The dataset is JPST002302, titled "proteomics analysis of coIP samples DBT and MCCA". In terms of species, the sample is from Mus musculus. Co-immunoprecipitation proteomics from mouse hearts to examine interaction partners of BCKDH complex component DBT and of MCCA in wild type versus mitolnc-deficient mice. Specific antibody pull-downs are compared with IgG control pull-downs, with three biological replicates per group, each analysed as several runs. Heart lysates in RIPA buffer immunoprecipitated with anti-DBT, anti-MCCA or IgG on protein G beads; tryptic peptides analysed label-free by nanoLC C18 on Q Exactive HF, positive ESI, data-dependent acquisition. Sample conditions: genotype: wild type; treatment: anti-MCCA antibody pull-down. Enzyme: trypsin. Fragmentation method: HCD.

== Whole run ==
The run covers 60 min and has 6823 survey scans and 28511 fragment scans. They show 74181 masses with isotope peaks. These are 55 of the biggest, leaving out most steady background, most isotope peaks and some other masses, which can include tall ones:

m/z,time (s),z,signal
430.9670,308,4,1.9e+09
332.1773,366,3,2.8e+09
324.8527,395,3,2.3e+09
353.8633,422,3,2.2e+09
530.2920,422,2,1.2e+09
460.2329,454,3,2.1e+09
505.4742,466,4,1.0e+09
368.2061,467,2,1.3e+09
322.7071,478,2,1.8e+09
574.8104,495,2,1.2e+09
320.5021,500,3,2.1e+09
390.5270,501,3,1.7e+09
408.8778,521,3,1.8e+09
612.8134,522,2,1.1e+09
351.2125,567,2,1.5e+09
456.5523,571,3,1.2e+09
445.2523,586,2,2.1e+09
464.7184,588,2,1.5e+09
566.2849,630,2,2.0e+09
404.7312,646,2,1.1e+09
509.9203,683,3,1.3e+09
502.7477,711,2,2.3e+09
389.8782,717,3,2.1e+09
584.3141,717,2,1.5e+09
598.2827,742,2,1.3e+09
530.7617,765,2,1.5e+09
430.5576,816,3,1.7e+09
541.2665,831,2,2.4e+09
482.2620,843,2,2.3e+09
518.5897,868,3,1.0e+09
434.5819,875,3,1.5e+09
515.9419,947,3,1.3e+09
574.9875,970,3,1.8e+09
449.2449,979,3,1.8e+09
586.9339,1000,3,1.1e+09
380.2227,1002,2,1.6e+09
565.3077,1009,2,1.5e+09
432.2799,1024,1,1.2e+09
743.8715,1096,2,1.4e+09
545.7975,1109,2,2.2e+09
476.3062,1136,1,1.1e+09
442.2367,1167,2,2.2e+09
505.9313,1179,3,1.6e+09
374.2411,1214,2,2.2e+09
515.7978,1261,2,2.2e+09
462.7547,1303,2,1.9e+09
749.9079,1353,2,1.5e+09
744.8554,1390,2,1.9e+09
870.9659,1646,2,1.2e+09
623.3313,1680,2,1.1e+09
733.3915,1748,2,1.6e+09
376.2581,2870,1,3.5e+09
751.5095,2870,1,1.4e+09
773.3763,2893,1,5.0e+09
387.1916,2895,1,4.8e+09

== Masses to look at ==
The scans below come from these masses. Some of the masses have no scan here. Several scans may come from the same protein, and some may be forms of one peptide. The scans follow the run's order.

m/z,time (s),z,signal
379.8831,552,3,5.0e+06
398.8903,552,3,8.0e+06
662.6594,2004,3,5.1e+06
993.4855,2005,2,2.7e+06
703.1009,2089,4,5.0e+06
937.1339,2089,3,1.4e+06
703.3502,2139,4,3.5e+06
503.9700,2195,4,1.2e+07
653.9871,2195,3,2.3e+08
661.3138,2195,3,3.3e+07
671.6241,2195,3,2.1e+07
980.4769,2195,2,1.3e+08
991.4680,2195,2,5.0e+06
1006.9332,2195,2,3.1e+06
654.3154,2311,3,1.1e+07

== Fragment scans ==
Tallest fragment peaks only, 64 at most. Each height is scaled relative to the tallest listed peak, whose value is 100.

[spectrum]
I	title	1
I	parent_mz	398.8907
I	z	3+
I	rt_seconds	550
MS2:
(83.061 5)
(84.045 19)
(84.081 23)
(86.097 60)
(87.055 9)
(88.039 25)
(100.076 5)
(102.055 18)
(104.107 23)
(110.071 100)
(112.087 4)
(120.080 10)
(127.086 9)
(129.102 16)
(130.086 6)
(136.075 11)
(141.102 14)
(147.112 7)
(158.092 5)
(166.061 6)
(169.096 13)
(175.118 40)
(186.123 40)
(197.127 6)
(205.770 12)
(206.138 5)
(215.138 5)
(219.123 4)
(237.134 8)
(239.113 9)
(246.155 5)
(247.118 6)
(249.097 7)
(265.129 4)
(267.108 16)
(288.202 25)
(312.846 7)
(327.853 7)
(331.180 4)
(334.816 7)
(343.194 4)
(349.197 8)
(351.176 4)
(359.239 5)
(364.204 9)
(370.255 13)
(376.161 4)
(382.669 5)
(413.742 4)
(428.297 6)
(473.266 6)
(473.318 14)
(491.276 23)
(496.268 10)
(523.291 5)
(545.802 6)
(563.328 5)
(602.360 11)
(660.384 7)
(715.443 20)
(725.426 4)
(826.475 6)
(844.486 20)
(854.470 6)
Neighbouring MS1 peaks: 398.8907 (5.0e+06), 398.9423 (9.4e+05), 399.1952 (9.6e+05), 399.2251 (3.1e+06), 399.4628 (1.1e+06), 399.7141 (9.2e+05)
Call: NVHELEK[Carbamidomethyl]IR (very likely, 90%)
Protein: Myosin-6 (Myh6, Q02566)
Fragment annotation: 84.045 = immonium E-18; 86.097 = immonium L/I; 87.055 = a1; 102.055 = immonium E; 110.071 = immonium H; 112.087 = immonium R-17; 158.092 = y1-17; 175.118 = y1; 186.123 = a2; 237.134 = internal VH; 239.113 = internal HE-28; 249.097 = internal HE-18; 267.108 = internal HE; 288.202 = y2; 327.853 = y7^3; 351.176 = b3; 413.742 = y6-18^2; 473.318 = y3; 491.276 = y7^2; 602.360 = y4; 715.443 = y5; 826.475 = y6-18; 844.486 = y6

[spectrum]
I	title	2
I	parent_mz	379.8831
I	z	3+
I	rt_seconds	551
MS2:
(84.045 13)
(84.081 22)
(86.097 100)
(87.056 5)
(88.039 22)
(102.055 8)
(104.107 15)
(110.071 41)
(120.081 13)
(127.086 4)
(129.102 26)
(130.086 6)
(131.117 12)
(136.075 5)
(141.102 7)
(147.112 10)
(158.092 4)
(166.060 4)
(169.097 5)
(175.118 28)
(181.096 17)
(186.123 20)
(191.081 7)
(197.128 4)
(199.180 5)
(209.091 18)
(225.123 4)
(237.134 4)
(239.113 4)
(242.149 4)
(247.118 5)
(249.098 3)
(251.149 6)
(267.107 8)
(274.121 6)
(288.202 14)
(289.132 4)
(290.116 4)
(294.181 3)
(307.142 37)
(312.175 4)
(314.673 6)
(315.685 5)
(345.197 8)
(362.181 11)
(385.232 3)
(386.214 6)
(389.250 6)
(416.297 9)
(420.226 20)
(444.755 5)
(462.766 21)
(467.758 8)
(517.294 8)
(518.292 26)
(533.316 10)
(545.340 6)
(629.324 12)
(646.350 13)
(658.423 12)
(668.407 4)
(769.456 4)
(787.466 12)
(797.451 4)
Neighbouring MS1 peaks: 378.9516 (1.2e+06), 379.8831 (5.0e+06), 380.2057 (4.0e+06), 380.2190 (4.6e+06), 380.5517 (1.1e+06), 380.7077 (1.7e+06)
Compared with scan 1, this peptide measures about 57.02 Da lighter. Recurring here: that scan's y1 and y2. Moved by the same mass, divided by the ion's charge: that scan's y3 to 416.297, y4 to 545.340, y5 to 658.423, y6 to 787.466, y7^2 to 462.766.
Call: NVHELEKIR (near certain, 99%)
Protein: Myosin-6 (Myh6, Q02566)
Fragment annotation: 84.045 = immonium E-18; 84.081 = immonium K-17; 86.097 = immonium L/I; 87.056 = a1; 102.055 = immonium E; 110.071 = immonium H; 158.092 = y1-17; 175.118 = y1; 186.123 = a2; 288.202 = y2; 385.232 = y6-18^2; 416.297 = y3; 462.766 = y7^2; 545.340 = y4; 658.423 = y5; 769.456 = y6-18; 787.466 = y6

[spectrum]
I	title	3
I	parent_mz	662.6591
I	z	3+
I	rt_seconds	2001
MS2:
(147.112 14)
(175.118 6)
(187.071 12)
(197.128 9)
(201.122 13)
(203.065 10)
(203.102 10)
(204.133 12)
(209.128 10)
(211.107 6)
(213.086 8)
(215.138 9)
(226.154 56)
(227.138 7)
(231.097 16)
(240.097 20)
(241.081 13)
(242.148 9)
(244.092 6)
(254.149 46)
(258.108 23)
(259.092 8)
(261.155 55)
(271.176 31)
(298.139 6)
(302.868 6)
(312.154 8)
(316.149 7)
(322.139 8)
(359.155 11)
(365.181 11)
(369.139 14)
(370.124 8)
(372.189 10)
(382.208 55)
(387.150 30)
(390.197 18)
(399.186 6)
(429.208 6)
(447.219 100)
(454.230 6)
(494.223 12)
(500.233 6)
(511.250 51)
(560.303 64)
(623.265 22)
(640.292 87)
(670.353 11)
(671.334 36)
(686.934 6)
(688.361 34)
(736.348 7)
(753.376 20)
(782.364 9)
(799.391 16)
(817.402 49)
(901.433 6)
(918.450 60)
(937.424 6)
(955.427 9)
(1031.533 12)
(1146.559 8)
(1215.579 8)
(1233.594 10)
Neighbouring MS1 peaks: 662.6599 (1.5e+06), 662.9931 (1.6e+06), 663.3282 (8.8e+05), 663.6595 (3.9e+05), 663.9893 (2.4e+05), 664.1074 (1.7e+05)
Call: [Delta:H(2)C(2)]-NLQEEISDLTEQLGEGGK (likely, 80%)
Protein: Myosin-6 (Myh6, Q02566), if the peptide is right
Fragment annotation: 147.112 = y1; 187.071 = internal GE; 197.128 = internal LT-18; 201.122 = internal IS; 203.065 = internal SD; 203.102 = internal TE-28; 204.133 = y2; 213.086 = internal TE-18; 215.138 = internal LT; 226.154 = a2; 231.097 = internal TE; 240.097 = internal QE-18; 241.081 = internal EE-18; 242.148 = internal LQ; 244.092 = internal GEG; 254.149 = b2; 258.108 = internal QE; 259.092 = internal EE; 261.155 = y3; 298.139 = internal ISD-18; 316.149 = internal ISD; 359.155 = internal TEQ; 365.181 = b3-17; 369.139 = internal QEE-18; 372.189 = y4-18; 382.208 = b3; 387.150 = internal QEE; 390.197 = y4; 429.208 = y5-18; 447.219 = y5; 494.223 = b4-17; 500.233 = internal LQEE; 511.250 = b4; 560.303 = y6; 623.265 = b5-17; 640.292 = b5; 670.353 = y7-18; 671.334 = y7-17; 688.361 = y7; 736.348 = b6-17; 753.376 = b6; 799.391 = y8-18; 817.402 = y8; 918.450 = y9; 937.424 = b8-18; 955.427 = b8; 1031.533 = y10; 1146.559 = y11; 1215.579 = y12-18; 1233.594 = y12

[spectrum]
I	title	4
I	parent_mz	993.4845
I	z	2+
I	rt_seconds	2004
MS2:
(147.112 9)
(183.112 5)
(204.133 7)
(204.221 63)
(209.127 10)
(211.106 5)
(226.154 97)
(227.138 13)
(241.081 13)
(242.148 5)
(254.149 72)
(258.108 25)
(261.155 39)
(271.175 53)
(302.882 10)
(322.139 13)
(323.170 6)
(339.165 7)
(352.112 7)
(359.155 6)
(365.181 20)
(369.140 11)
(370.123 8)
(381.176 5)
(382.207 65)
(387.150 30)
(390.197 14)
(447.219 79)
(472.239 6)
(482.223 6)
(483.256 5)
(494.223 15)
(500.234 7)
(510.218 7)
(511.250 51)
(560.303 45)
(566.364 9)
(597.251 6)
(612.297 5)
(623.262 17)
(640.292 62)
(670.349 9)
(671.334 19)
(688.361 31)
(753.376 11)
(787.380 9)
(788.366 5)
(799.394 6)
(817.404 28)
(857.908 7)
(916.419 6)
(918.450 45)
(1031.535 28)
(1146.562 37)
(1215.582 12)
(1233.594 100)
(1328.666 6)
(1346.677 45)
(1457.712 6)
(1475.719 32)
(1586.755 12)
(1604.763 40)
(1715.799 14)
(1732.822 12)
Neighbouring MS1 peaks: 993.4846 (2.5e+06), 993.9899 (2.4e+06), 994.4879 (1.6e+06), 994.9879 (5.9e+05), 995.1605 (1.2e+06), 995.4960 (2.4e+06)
Call: [Delta:H(2)C(2)]-NLQEEISDLTEQLGEGGK (toss-up, 55%)
Protein: Myosin-6 (Myh6, Q02566), if the peptide is right
Fragment annotation: 147.112 = y1; 204.133 = y2; 226.154 = a2; 242.148 = internal LQ; 254.149 = b2; 258.108 = internal QE; 261.155 = y3; 359.155 = internal TEQ; 365.181 = b3-17; 369.140 = internal QEE-18; 382.207 = b3; 387.150 = internal QEE; 390.197 = y4; 447.219 = y5; 472.239 = internal LTEQ; 483.256 = a4; 494.223 = b4-17; 500.234 = internal LQEE; 511.250 = b4; 560.303 = y6; 612.297 = a5; 623.262 = b5-17; 640.292 = b5; 670.349 = y7-18; 671.334 = y7-17; 688.361 = y7; 753.376 = b6; 799.394 = y8-18; 817.404 = y8; 857.908 = y16-18^2; 918.450 = y9; 1031.535 = y10; 1146.562 = y11; 1215.582 = y12-18; 1233.594 = y12; 1328.666 = y13-18; 1346.677 = y13; 1457.712 = y14-18; 1475.719 = y14; 1586.755 = y15-18; 1604.763 = y15; 1715.799 = y16-17; 1732.822 = y16

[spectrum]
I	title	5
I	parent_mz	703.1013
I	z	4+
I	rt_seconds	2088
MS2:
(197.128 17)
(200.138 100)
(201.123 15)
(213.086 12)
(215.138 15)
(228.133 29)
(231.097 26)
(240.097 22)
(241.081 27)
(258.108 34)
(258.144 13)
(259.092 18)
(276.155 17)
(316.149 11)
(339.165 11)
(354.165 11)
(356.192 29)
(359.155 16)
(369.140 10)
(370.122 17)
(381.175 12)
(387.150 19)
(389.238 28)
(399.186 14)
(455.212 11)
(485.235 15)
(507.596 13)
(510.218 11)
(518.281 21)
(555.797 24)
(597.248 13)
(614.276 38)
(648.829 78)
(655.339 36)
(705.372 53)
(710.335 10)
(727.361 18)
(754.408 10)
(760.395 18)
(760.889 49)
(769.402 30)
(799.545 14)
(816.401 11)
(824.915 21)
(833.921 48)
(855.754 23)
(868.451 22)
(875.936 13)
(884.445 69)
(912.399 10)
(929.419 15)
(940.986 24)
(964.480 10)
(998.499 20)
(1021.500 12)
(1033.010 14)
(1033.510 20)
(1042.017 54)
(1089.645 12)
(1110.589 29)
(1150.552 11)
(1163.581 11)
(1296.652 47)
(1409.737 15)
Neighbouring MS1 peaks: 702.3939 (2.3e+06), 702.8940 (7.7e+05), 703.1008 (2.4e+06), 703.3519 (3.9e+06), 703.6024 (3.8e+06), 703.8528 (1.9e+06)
Call: NLQEEISDLTEQLGEGGKNVHELEK (near certain, 99%)
Protein: Myosin-6 (Myh6, Q02566)
Fragment annotation: 197.128 = internal LT-18; 200.138 = a2; 201.123 = internal IS; 213.086 = internal TE-18; 215.138 = internal LT; 228.133 = b2; 231.097 = internal TE; 240.097 = internal QE-18; 241.081 = internal EE-18; 258.108 = internal QE; 258.144 = y2-18; 259.092 = internal EE; 276.155 = y2; 316.149 = internal ISD; 339.165 = b3-17; 356.192 = b3; 359.155 = internal TEQ; 369.140 = internal QEE-18; 387.150 = internal QEE; 389.238 = y3; 485.235 = b4; 518.281 = y4; 555.797 = y10^2; 597.248 = b5-17; 614.276 = b5; 648.829 = y12^2; 655.339 = y5; 705.372 = y13^2; 710.335 = b6-17; 727.361 = b6; 754.408 = y6; 760.395 = y14-18^2; 760.889 = y14-17^2; 769.402 = y14^2; 824.915 = y15-18^2; 833.921 = y15^2; 868.451 = y7; 875.936 = y16-17^2; 884.445 = y16^2; 912.399 = b8-17; 929.419 = b8; 940.986 = y17^2; 998.499 = y18^2; 1033.010 = y19-18^2; 1033.510 = y19-17^2; 1042.017 = y19^2; 1110.589 = y10; 1296.652 = y12; 1409.737 = y13

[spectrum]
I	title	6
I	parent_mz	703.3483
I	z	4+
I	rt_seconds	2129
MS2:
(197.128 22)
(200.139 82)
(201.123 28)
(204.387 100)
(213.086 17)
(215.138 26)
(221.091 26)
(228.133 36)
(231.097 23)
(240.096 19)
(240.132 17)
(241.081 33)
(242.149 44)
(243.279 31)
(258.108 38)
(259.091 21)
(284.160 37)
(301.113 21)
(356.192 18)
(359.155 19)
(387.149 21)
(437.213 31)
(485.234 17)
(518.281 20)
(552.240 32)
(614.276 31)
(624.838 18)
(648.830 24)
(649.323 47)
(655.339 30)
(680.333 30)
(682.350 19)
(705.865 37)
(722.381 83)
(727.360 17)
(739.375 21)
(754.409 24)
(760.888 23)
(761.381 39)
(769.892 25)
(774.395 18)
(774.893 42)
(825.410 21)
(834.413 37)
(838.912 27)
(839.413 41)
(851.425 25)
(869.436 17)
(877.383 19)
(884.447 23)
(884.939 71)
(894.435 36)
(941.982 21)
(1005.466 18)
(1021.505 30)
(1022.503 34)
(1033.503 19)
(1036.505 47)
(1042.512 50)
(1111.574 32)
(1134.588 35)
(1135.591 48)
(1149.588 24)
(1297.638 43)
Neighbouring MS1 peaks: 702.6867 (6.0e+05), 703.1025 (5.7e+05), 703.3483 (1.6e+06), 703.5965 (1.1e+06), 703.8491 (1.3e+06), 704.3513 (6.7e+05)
Compared with scan 5, the neutral mass is about 0.99 Da heavier. Recurring here: that scan's b2, b3, b4, b5, b6, y4, y5 and y6. Moved by the same mass, divided by the ion's charge: that scan's y7 to 869.436, y10 to 1111.574, y12 to 1297.638, y12^2 to 649.323, y13^2 to 705.865.
Call: NLQEEISDLTEQLGEGGKN[Deamidated]VHELEK (near certain, 98%)
Protein: Myosin-6 (Myh6, Q02566)
Fragment annotation: 200.139 = a2; 228.133 = b2; 301.113 = internal GEGG; 356.192 = b3; 359.155 = internal TEQ; 387.149 = internal QEE; 485.234 = b4; 518.281 = y4; 614.276 = b5; 649.323 = y12^2; 655.339 = y5; 705.865 = y13^2; 727.360 = b6; 754.409 = y6; 760.888 = y14-18^2; 761.381 = y14-17^2; 769.892 = y14^2; 825.410 = y15-18^2; 834.413 = y15^2; 851.425 = y7-18; 869.436 = y7; 884.939 = y16^2; 1033.503 = y19-18^2; 1042.512 = b9; 1111.574 = y10; 1297.638 = y12

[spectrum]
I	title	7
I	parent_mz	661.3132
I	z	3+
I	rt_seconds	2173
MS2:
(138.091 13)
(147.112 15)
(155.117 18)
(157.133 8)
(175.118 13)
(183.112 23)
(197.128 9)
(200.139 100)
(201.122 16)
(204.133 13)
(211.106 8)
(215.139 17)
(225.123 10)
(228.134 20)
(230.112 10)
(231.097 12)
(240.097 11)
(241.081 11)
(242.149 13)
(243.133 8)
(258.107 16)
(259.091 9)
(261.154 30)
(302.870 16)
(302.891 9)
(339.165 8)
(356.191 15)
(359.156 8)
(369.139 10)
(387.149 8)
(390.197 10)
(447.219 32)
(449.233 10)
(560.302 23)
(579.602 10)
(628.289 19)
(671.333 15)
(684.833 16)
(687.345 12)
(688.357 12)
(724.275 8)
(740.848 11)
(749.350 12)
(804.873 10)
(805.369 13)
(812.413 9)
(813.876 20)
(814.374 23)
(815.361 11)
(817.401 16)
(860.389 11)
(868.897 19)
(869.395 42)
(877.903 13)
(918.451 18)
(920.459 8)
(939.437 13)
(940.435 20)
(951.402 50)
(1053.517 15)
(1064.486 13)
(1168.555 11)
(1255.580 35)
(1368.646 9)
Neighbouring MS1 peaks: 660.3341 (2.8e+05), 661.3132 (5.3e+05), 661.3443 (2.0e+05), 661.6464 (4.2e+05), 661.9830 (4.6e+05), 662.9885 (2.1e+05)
Call: no confident match

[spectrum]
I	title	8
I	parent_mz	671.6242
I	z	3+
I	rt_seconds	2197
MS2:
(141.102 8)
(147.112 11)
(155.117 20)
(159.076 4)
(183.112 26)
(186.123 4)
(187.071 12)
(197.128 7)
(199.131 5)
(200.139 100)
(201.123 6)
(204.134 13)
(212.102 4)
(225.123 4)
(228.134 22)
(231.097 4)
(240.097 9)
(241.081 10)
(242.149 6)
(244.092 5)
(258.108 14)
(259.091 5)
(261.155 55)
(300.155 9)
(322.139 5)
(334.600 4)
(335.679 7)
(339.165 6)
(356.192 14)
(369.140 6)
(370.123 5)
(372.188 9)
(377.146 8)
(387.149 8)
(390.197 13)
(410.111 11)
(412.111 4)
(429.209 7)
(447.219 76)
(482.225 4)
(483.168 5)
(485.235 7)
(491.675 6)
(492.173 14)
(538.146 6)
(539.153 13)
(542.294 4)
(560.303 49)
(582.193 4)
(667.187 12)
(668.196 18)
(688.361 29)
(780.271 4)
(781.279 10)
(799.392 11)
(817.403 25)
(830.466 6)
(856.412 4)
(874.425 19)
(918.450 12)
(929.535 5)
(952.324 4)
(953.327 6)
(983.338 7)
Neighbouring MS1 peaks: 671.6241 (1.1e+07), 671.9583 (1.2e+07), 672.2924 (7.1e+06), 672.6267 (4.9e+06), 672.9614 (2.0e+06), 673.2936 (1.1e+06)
Against scan 5, the neutral mass is about 796.53 Da lighter. Shared peaks include scan 5's b2, b3 and b4.
Call: NLQEEISDLTEQLGEGGK with an iron(III) ion in place of three protons (+52.911 Da) (unlocalised) (very likely, 90%)
Protein: Myosin-6 (Myh6, Q02566)
Fragment annotation: 147.112 = y1; 159.076 = internal GE-28; 183.112 = internal IS-18; 186.123 = y2-18; 187.071 = internal GE; 200.139 = a2; 201.123 = internal IS; 204.134 = y2; 228.134 = b2; 231.097 = internal TE; 240.097 = internal QE-18; 242.149 = internal LQ; 244.092 = internal GEG; 258.108 = internal QE; 261.155 = y3; 300.155 = internal LGE; 335.679 = y7-18^2; 339.165 = b3-17; 356.192 = b3; 372.188 = y4-18; 390.197 = y4; 429.209 = y5-18; 447.219 = y5; 485.235 = b4; 542.294 = y6-18; 560.303 = y6; 667.187 = b5; 688.361 = y7; 780.271 = b6; 799.392 = y8-18; 817.403 = y8; 918.450 = y9

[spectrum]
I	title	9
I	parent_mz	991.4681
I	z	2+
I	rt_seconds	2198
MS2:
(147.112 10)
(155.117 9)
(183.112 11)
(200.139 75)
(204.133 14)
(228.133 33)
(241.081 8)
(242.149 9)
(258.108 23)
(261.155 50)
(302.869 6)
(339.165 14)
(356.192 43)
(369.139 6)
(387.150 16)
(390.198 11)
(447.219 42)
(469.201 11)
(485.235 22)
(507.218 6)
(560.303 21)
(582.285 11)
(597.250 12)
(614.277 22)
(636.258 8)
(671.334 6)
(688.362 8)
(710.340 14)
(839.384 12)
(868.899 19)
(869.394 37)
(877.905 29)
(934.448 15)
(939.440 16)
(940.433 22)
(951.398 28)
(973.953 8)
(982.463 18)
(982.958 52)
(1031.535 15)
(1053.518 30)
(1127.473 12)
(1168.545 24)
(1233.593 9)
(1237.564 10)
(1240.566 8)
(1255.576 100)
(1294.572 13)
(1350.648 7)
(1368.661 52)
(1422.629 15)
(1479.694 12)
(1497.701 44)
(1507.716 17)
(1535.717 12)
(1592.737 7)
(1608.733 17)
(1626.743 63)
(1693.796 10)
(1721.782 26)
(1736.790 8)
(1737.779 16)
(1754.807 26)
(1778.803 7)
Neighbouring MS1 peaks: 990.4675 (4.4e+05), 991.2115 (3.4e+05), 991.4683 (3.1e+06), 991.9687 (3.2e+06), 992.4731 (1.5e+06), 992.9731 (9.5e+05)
Against scan 8, this peptide measures about 30.93 Da lighter. Shared peaks include scan 8's b4, y1, y2, y3, y4, y5, y6 and y7.
Call: NLQEEISDLTEQLGEGGK, carrying a sodium ion in place of a proton (+21.982 Da) at an undetermined site (very likely, 90%)
Protein: Myosin-6 (Myh6, Q02566)
Fragment annotation: 147.112 = y1; 200.139 = a2; 204.133 = y2; 228.133 = b2; 242.149 = internal LQ; 258.108 = internal QE; 261.155 = y3; 339.165 = b3-17; 356.192 = b3; 369.139 = internal QEE-18; 387.150 = internal QEE; 390.198 = y4; 447.219 = y5; 485.235 = b4; 560.303 = y6; 597.250 = b5-17; 614.277 = b5; 671.334 = y7-17; 688.362 = y7; 710.340 = b6-17; 868.899 = y16-18^2; 869.394 = y16-17^2; 877.905 = y16^2; 934.448 = y17^2; 951.398 = b8; 982.463 = parent-18^2; 982.958 = parent-17^2; 1031.535 = y10; 1168.545 = y11; 1237.564 = y12-18; 1255.576 = y12; 1294.572 = b11; 1350.648 = y13-18; 1368.661 = y13; 1422.629 = b12; 1479.694 = y14-18; 1497.701 = y14; 1507.716 = a13; 1535.717 = b13; 1592.737 = b14; 1608.733 = y15-18; 1626.743 = y15; 1693.796 = a15; 1721.782 = b15; 1736.790 = y16-18; 1737.779 = y16-17; 1754.807 = y16; 1778.803 = b16

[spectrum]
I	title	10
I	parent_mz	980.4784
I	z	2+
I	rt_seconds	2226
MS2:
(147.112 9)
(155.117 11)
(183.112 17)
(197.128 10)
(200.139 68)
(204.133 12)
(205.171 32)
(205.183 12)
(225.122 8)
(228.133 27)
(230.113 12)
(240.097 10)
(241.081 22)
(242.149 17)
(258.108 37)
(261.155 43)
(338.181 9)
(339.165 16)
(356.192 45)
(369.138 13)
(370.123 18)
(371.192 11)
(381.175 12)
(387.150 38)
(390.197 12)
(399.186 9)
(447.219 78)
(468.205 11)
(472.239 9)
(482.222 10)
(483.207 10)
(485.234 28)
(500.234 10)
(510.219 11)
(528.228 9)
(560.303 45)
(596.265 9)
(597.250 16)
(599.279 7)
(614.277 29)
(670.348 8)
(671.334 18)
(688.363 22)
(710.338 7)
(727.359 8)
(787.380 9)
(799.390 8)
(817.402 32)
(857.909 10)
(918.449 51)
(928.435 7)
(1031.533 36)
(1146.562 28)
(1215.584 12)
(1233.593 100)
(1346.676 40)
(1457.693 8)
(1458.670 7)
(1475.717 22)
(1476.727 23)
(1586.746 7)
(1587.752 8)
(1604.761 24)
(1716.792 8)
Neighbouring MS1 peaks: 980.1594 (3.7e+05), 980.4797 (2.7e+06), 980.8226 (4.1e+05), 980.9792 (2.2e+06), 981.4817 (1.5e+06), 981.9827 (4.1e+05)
Relative to scan 9, this peptide measures about 21.98 Da lighter. Recurring here: that scan's y1, y2, y3, y4, y5, y6, y7 and y10. Shifted by that mass: that scan's y11 to 1146.562, y12 to 1233.593, y13 to 1346.676, y14 to 1475.717, y15 to 1604.761.
Call: NLQEEISDLTEQLGEGGK (near certain, 99%)
Protein: Myosin-6 (Myh6, Q02566)
Fragment annotation: 147.112 = y1; 200.139 = a2; 204.133 = y2; 228.133 = b2; 230.113 = internal QE-28; 240.097 = internal QE-18; 242.149 = internal LQ; 258.108 = internal QE; 261.155 = y3; 338.181 = b3-18; 339.165 = b3-17; 356.192 = b3; 369.138 = internal QEE-18; 371.192 = internal LQE; 387.150 = internal QEE; 390.197 = y4; 447.219 = y5; 468.205 = b4-17; 472.239 = internal LTEQ; 485.234 = b4; 500.234 = internal LQEE; 560.303 = y6; 596.265 = b5-18; 597.250 = b5-17; 614.277 = b5; 670.348 = y7-18; 671.334 = y7-17; 688.363 = y7; 710.338 = b6-17; 727.359 = b6; 799.390 = y8-18; 817.402 = y8; 857.909 = y16-18^2; 918.449 = y9; 1031.533 = y10; 1146.562 = y11; 1215.584 = y12-18; 1233.593 = y12; 1346.676 = y13; 1475.717 = y14; 1476.727 = y14 iso1; 1586.746 = y15-18; 1587.752 = y15-18 iso1; 1604.761 = y15

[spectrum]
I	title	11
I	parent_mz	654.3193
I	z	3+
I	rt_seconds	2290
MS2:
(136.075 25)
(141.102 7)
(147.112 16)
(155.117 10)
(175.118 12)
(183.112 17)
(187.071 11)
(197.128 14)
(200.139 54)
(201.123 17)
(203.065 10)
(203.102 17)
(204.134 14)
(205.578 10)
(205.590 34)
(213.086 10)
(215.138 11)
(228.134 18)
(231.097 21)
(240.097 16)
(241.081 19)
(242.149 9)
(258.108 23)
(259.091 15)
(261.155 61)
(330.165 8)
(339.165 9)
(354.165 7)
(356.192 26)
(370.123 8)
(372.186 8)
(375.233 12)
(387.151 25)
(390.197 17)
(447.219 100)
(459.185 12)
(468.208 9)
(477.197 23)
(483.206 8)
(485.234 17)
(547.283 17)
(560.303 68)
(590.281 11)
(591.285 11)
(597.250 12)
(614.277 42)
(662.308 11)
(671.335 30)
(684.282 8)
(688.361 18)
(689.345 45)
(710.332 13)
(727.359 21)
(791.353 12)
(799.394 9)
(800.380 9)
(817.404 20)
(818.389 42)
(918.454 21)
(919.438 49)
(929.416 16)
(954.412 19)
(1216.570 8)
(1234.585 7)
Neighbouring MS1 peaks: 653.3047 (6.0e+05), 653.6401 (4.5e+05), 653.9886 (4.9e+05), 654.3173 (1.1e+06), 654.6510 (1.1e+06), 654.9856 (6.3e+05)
Call: NLQEEISDLTEQLGEGGK via the M+1 peak (likely, 75%) / NLQEEISDLTEQ[Deamidated]LGEGGK (long shot, 10%)
Either deamidation, or the instrument picked a heavier isotope.
Protein: Myosin-6 (Myh6, Q02566)
Fragment annotation, taking the likeliest candidate: 147.112 = y1; 183.112 = internal IS-18; 187.071 = internal GE; 197.128 = internal LT-18; 200.139 = a2; 201.123 = internal IS; 203.065 = internal SD; 203.102 = internal TE-28; 204.134 = y2; 213.086 = internal TE-18; 215.138 = internal LT; 228.134 = b2; 231.097 = internal TE; 240.097 = internal QE-18; 241.081 = internal EE-18; 242.149 = internal LQ; 258.108 = internal QE; 259.091 = internal EE; 261.155 = y3; 330.165 = internal EIS; 339.165 = b3-17; 356.192 = b3; 372.186 = y4-18; 387.151 = internal QEE; 390.197 = y4; 447.219 = y5; 468.208 = b4-17; 485.234 = b4; 560.303 = y6; 597.250 = b5-17; 614.277 = b5; 671.335 = y7-17; 688.361 = y7; 710.332 = b6-17; 727.359 = b6; 799.394 = y8-18; 800.380 = y8-17; 817.404 = y8; 918.454 = y9; 929.416 = b8; 1216.570 = y12-17

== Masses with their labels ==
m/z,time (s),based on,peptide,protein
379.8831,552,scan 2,NVHELEKIR,Myh6
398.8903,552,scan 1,NVHELEK[Carbamidomethyl]IR,Myh6
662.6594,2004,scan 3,[Delta:H(2)C(2)]-NLQEEISDLTEQLGEGGK (uncertain),"Myh6, if the peptide is right"
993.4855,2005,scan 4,[Delta:H(2)C(2)]-NLQEEISDLTEQLGEGGK (uncertain),"Myh6, if the peptide is right"
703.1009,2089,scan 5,NLQEEISDLTEQLGEGGKNVHELEK,Myh6
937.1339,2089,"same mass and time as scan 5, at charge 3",NLQEEISDLTEQLGEGGKNVHELEK,Myh6
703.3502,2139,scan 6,NLQEEISDLTEQLGEGGKN[Deamidated]VHELEK,Myh6
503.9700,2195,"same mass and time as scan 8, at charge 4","NLQEEISDLTEQLGEGGK, carrying an iron(III) ion in place of three protons (+52.911 Da) at an undetermined site",Myh6
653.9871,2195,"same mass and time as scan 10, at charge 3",NLQEEISDLTEQLGEGGK,Myh6
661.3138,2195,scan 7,unassigned,-
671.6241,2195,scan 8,"NLQEEISDLTEQLGEGGK and an iron(III) ion in place of three protons (+52.911 Da), position not fixed by the fragments",Myh6
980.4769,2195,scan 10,NLQEEISDLTEQLGEGGK,Myh6
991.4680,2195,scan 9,NLQEEISDLTEQLGEGGK + a sodium ion in place of a proton (+21.982 Da) (site open),Myh6
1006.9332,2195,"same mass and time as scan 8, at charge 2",NLQEEISDLTEQLGEGGK with an iron(III) ion in place of three protons (+52.911 Da) (unlocalised),Myh6
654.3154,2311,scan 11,NLQEEISDLTEQLGEGGK via the M+1 peak (uncertain),Myh6

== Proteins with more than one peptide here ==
- Scans 1, 2, 5, 6, 8, 9, 10 and 11: 3 peptides of Myosin-6 (Myh6, Q02566). These scans cover residues 1506-1532 of its 1938 residues. Scans 3 and 4 may belong here too.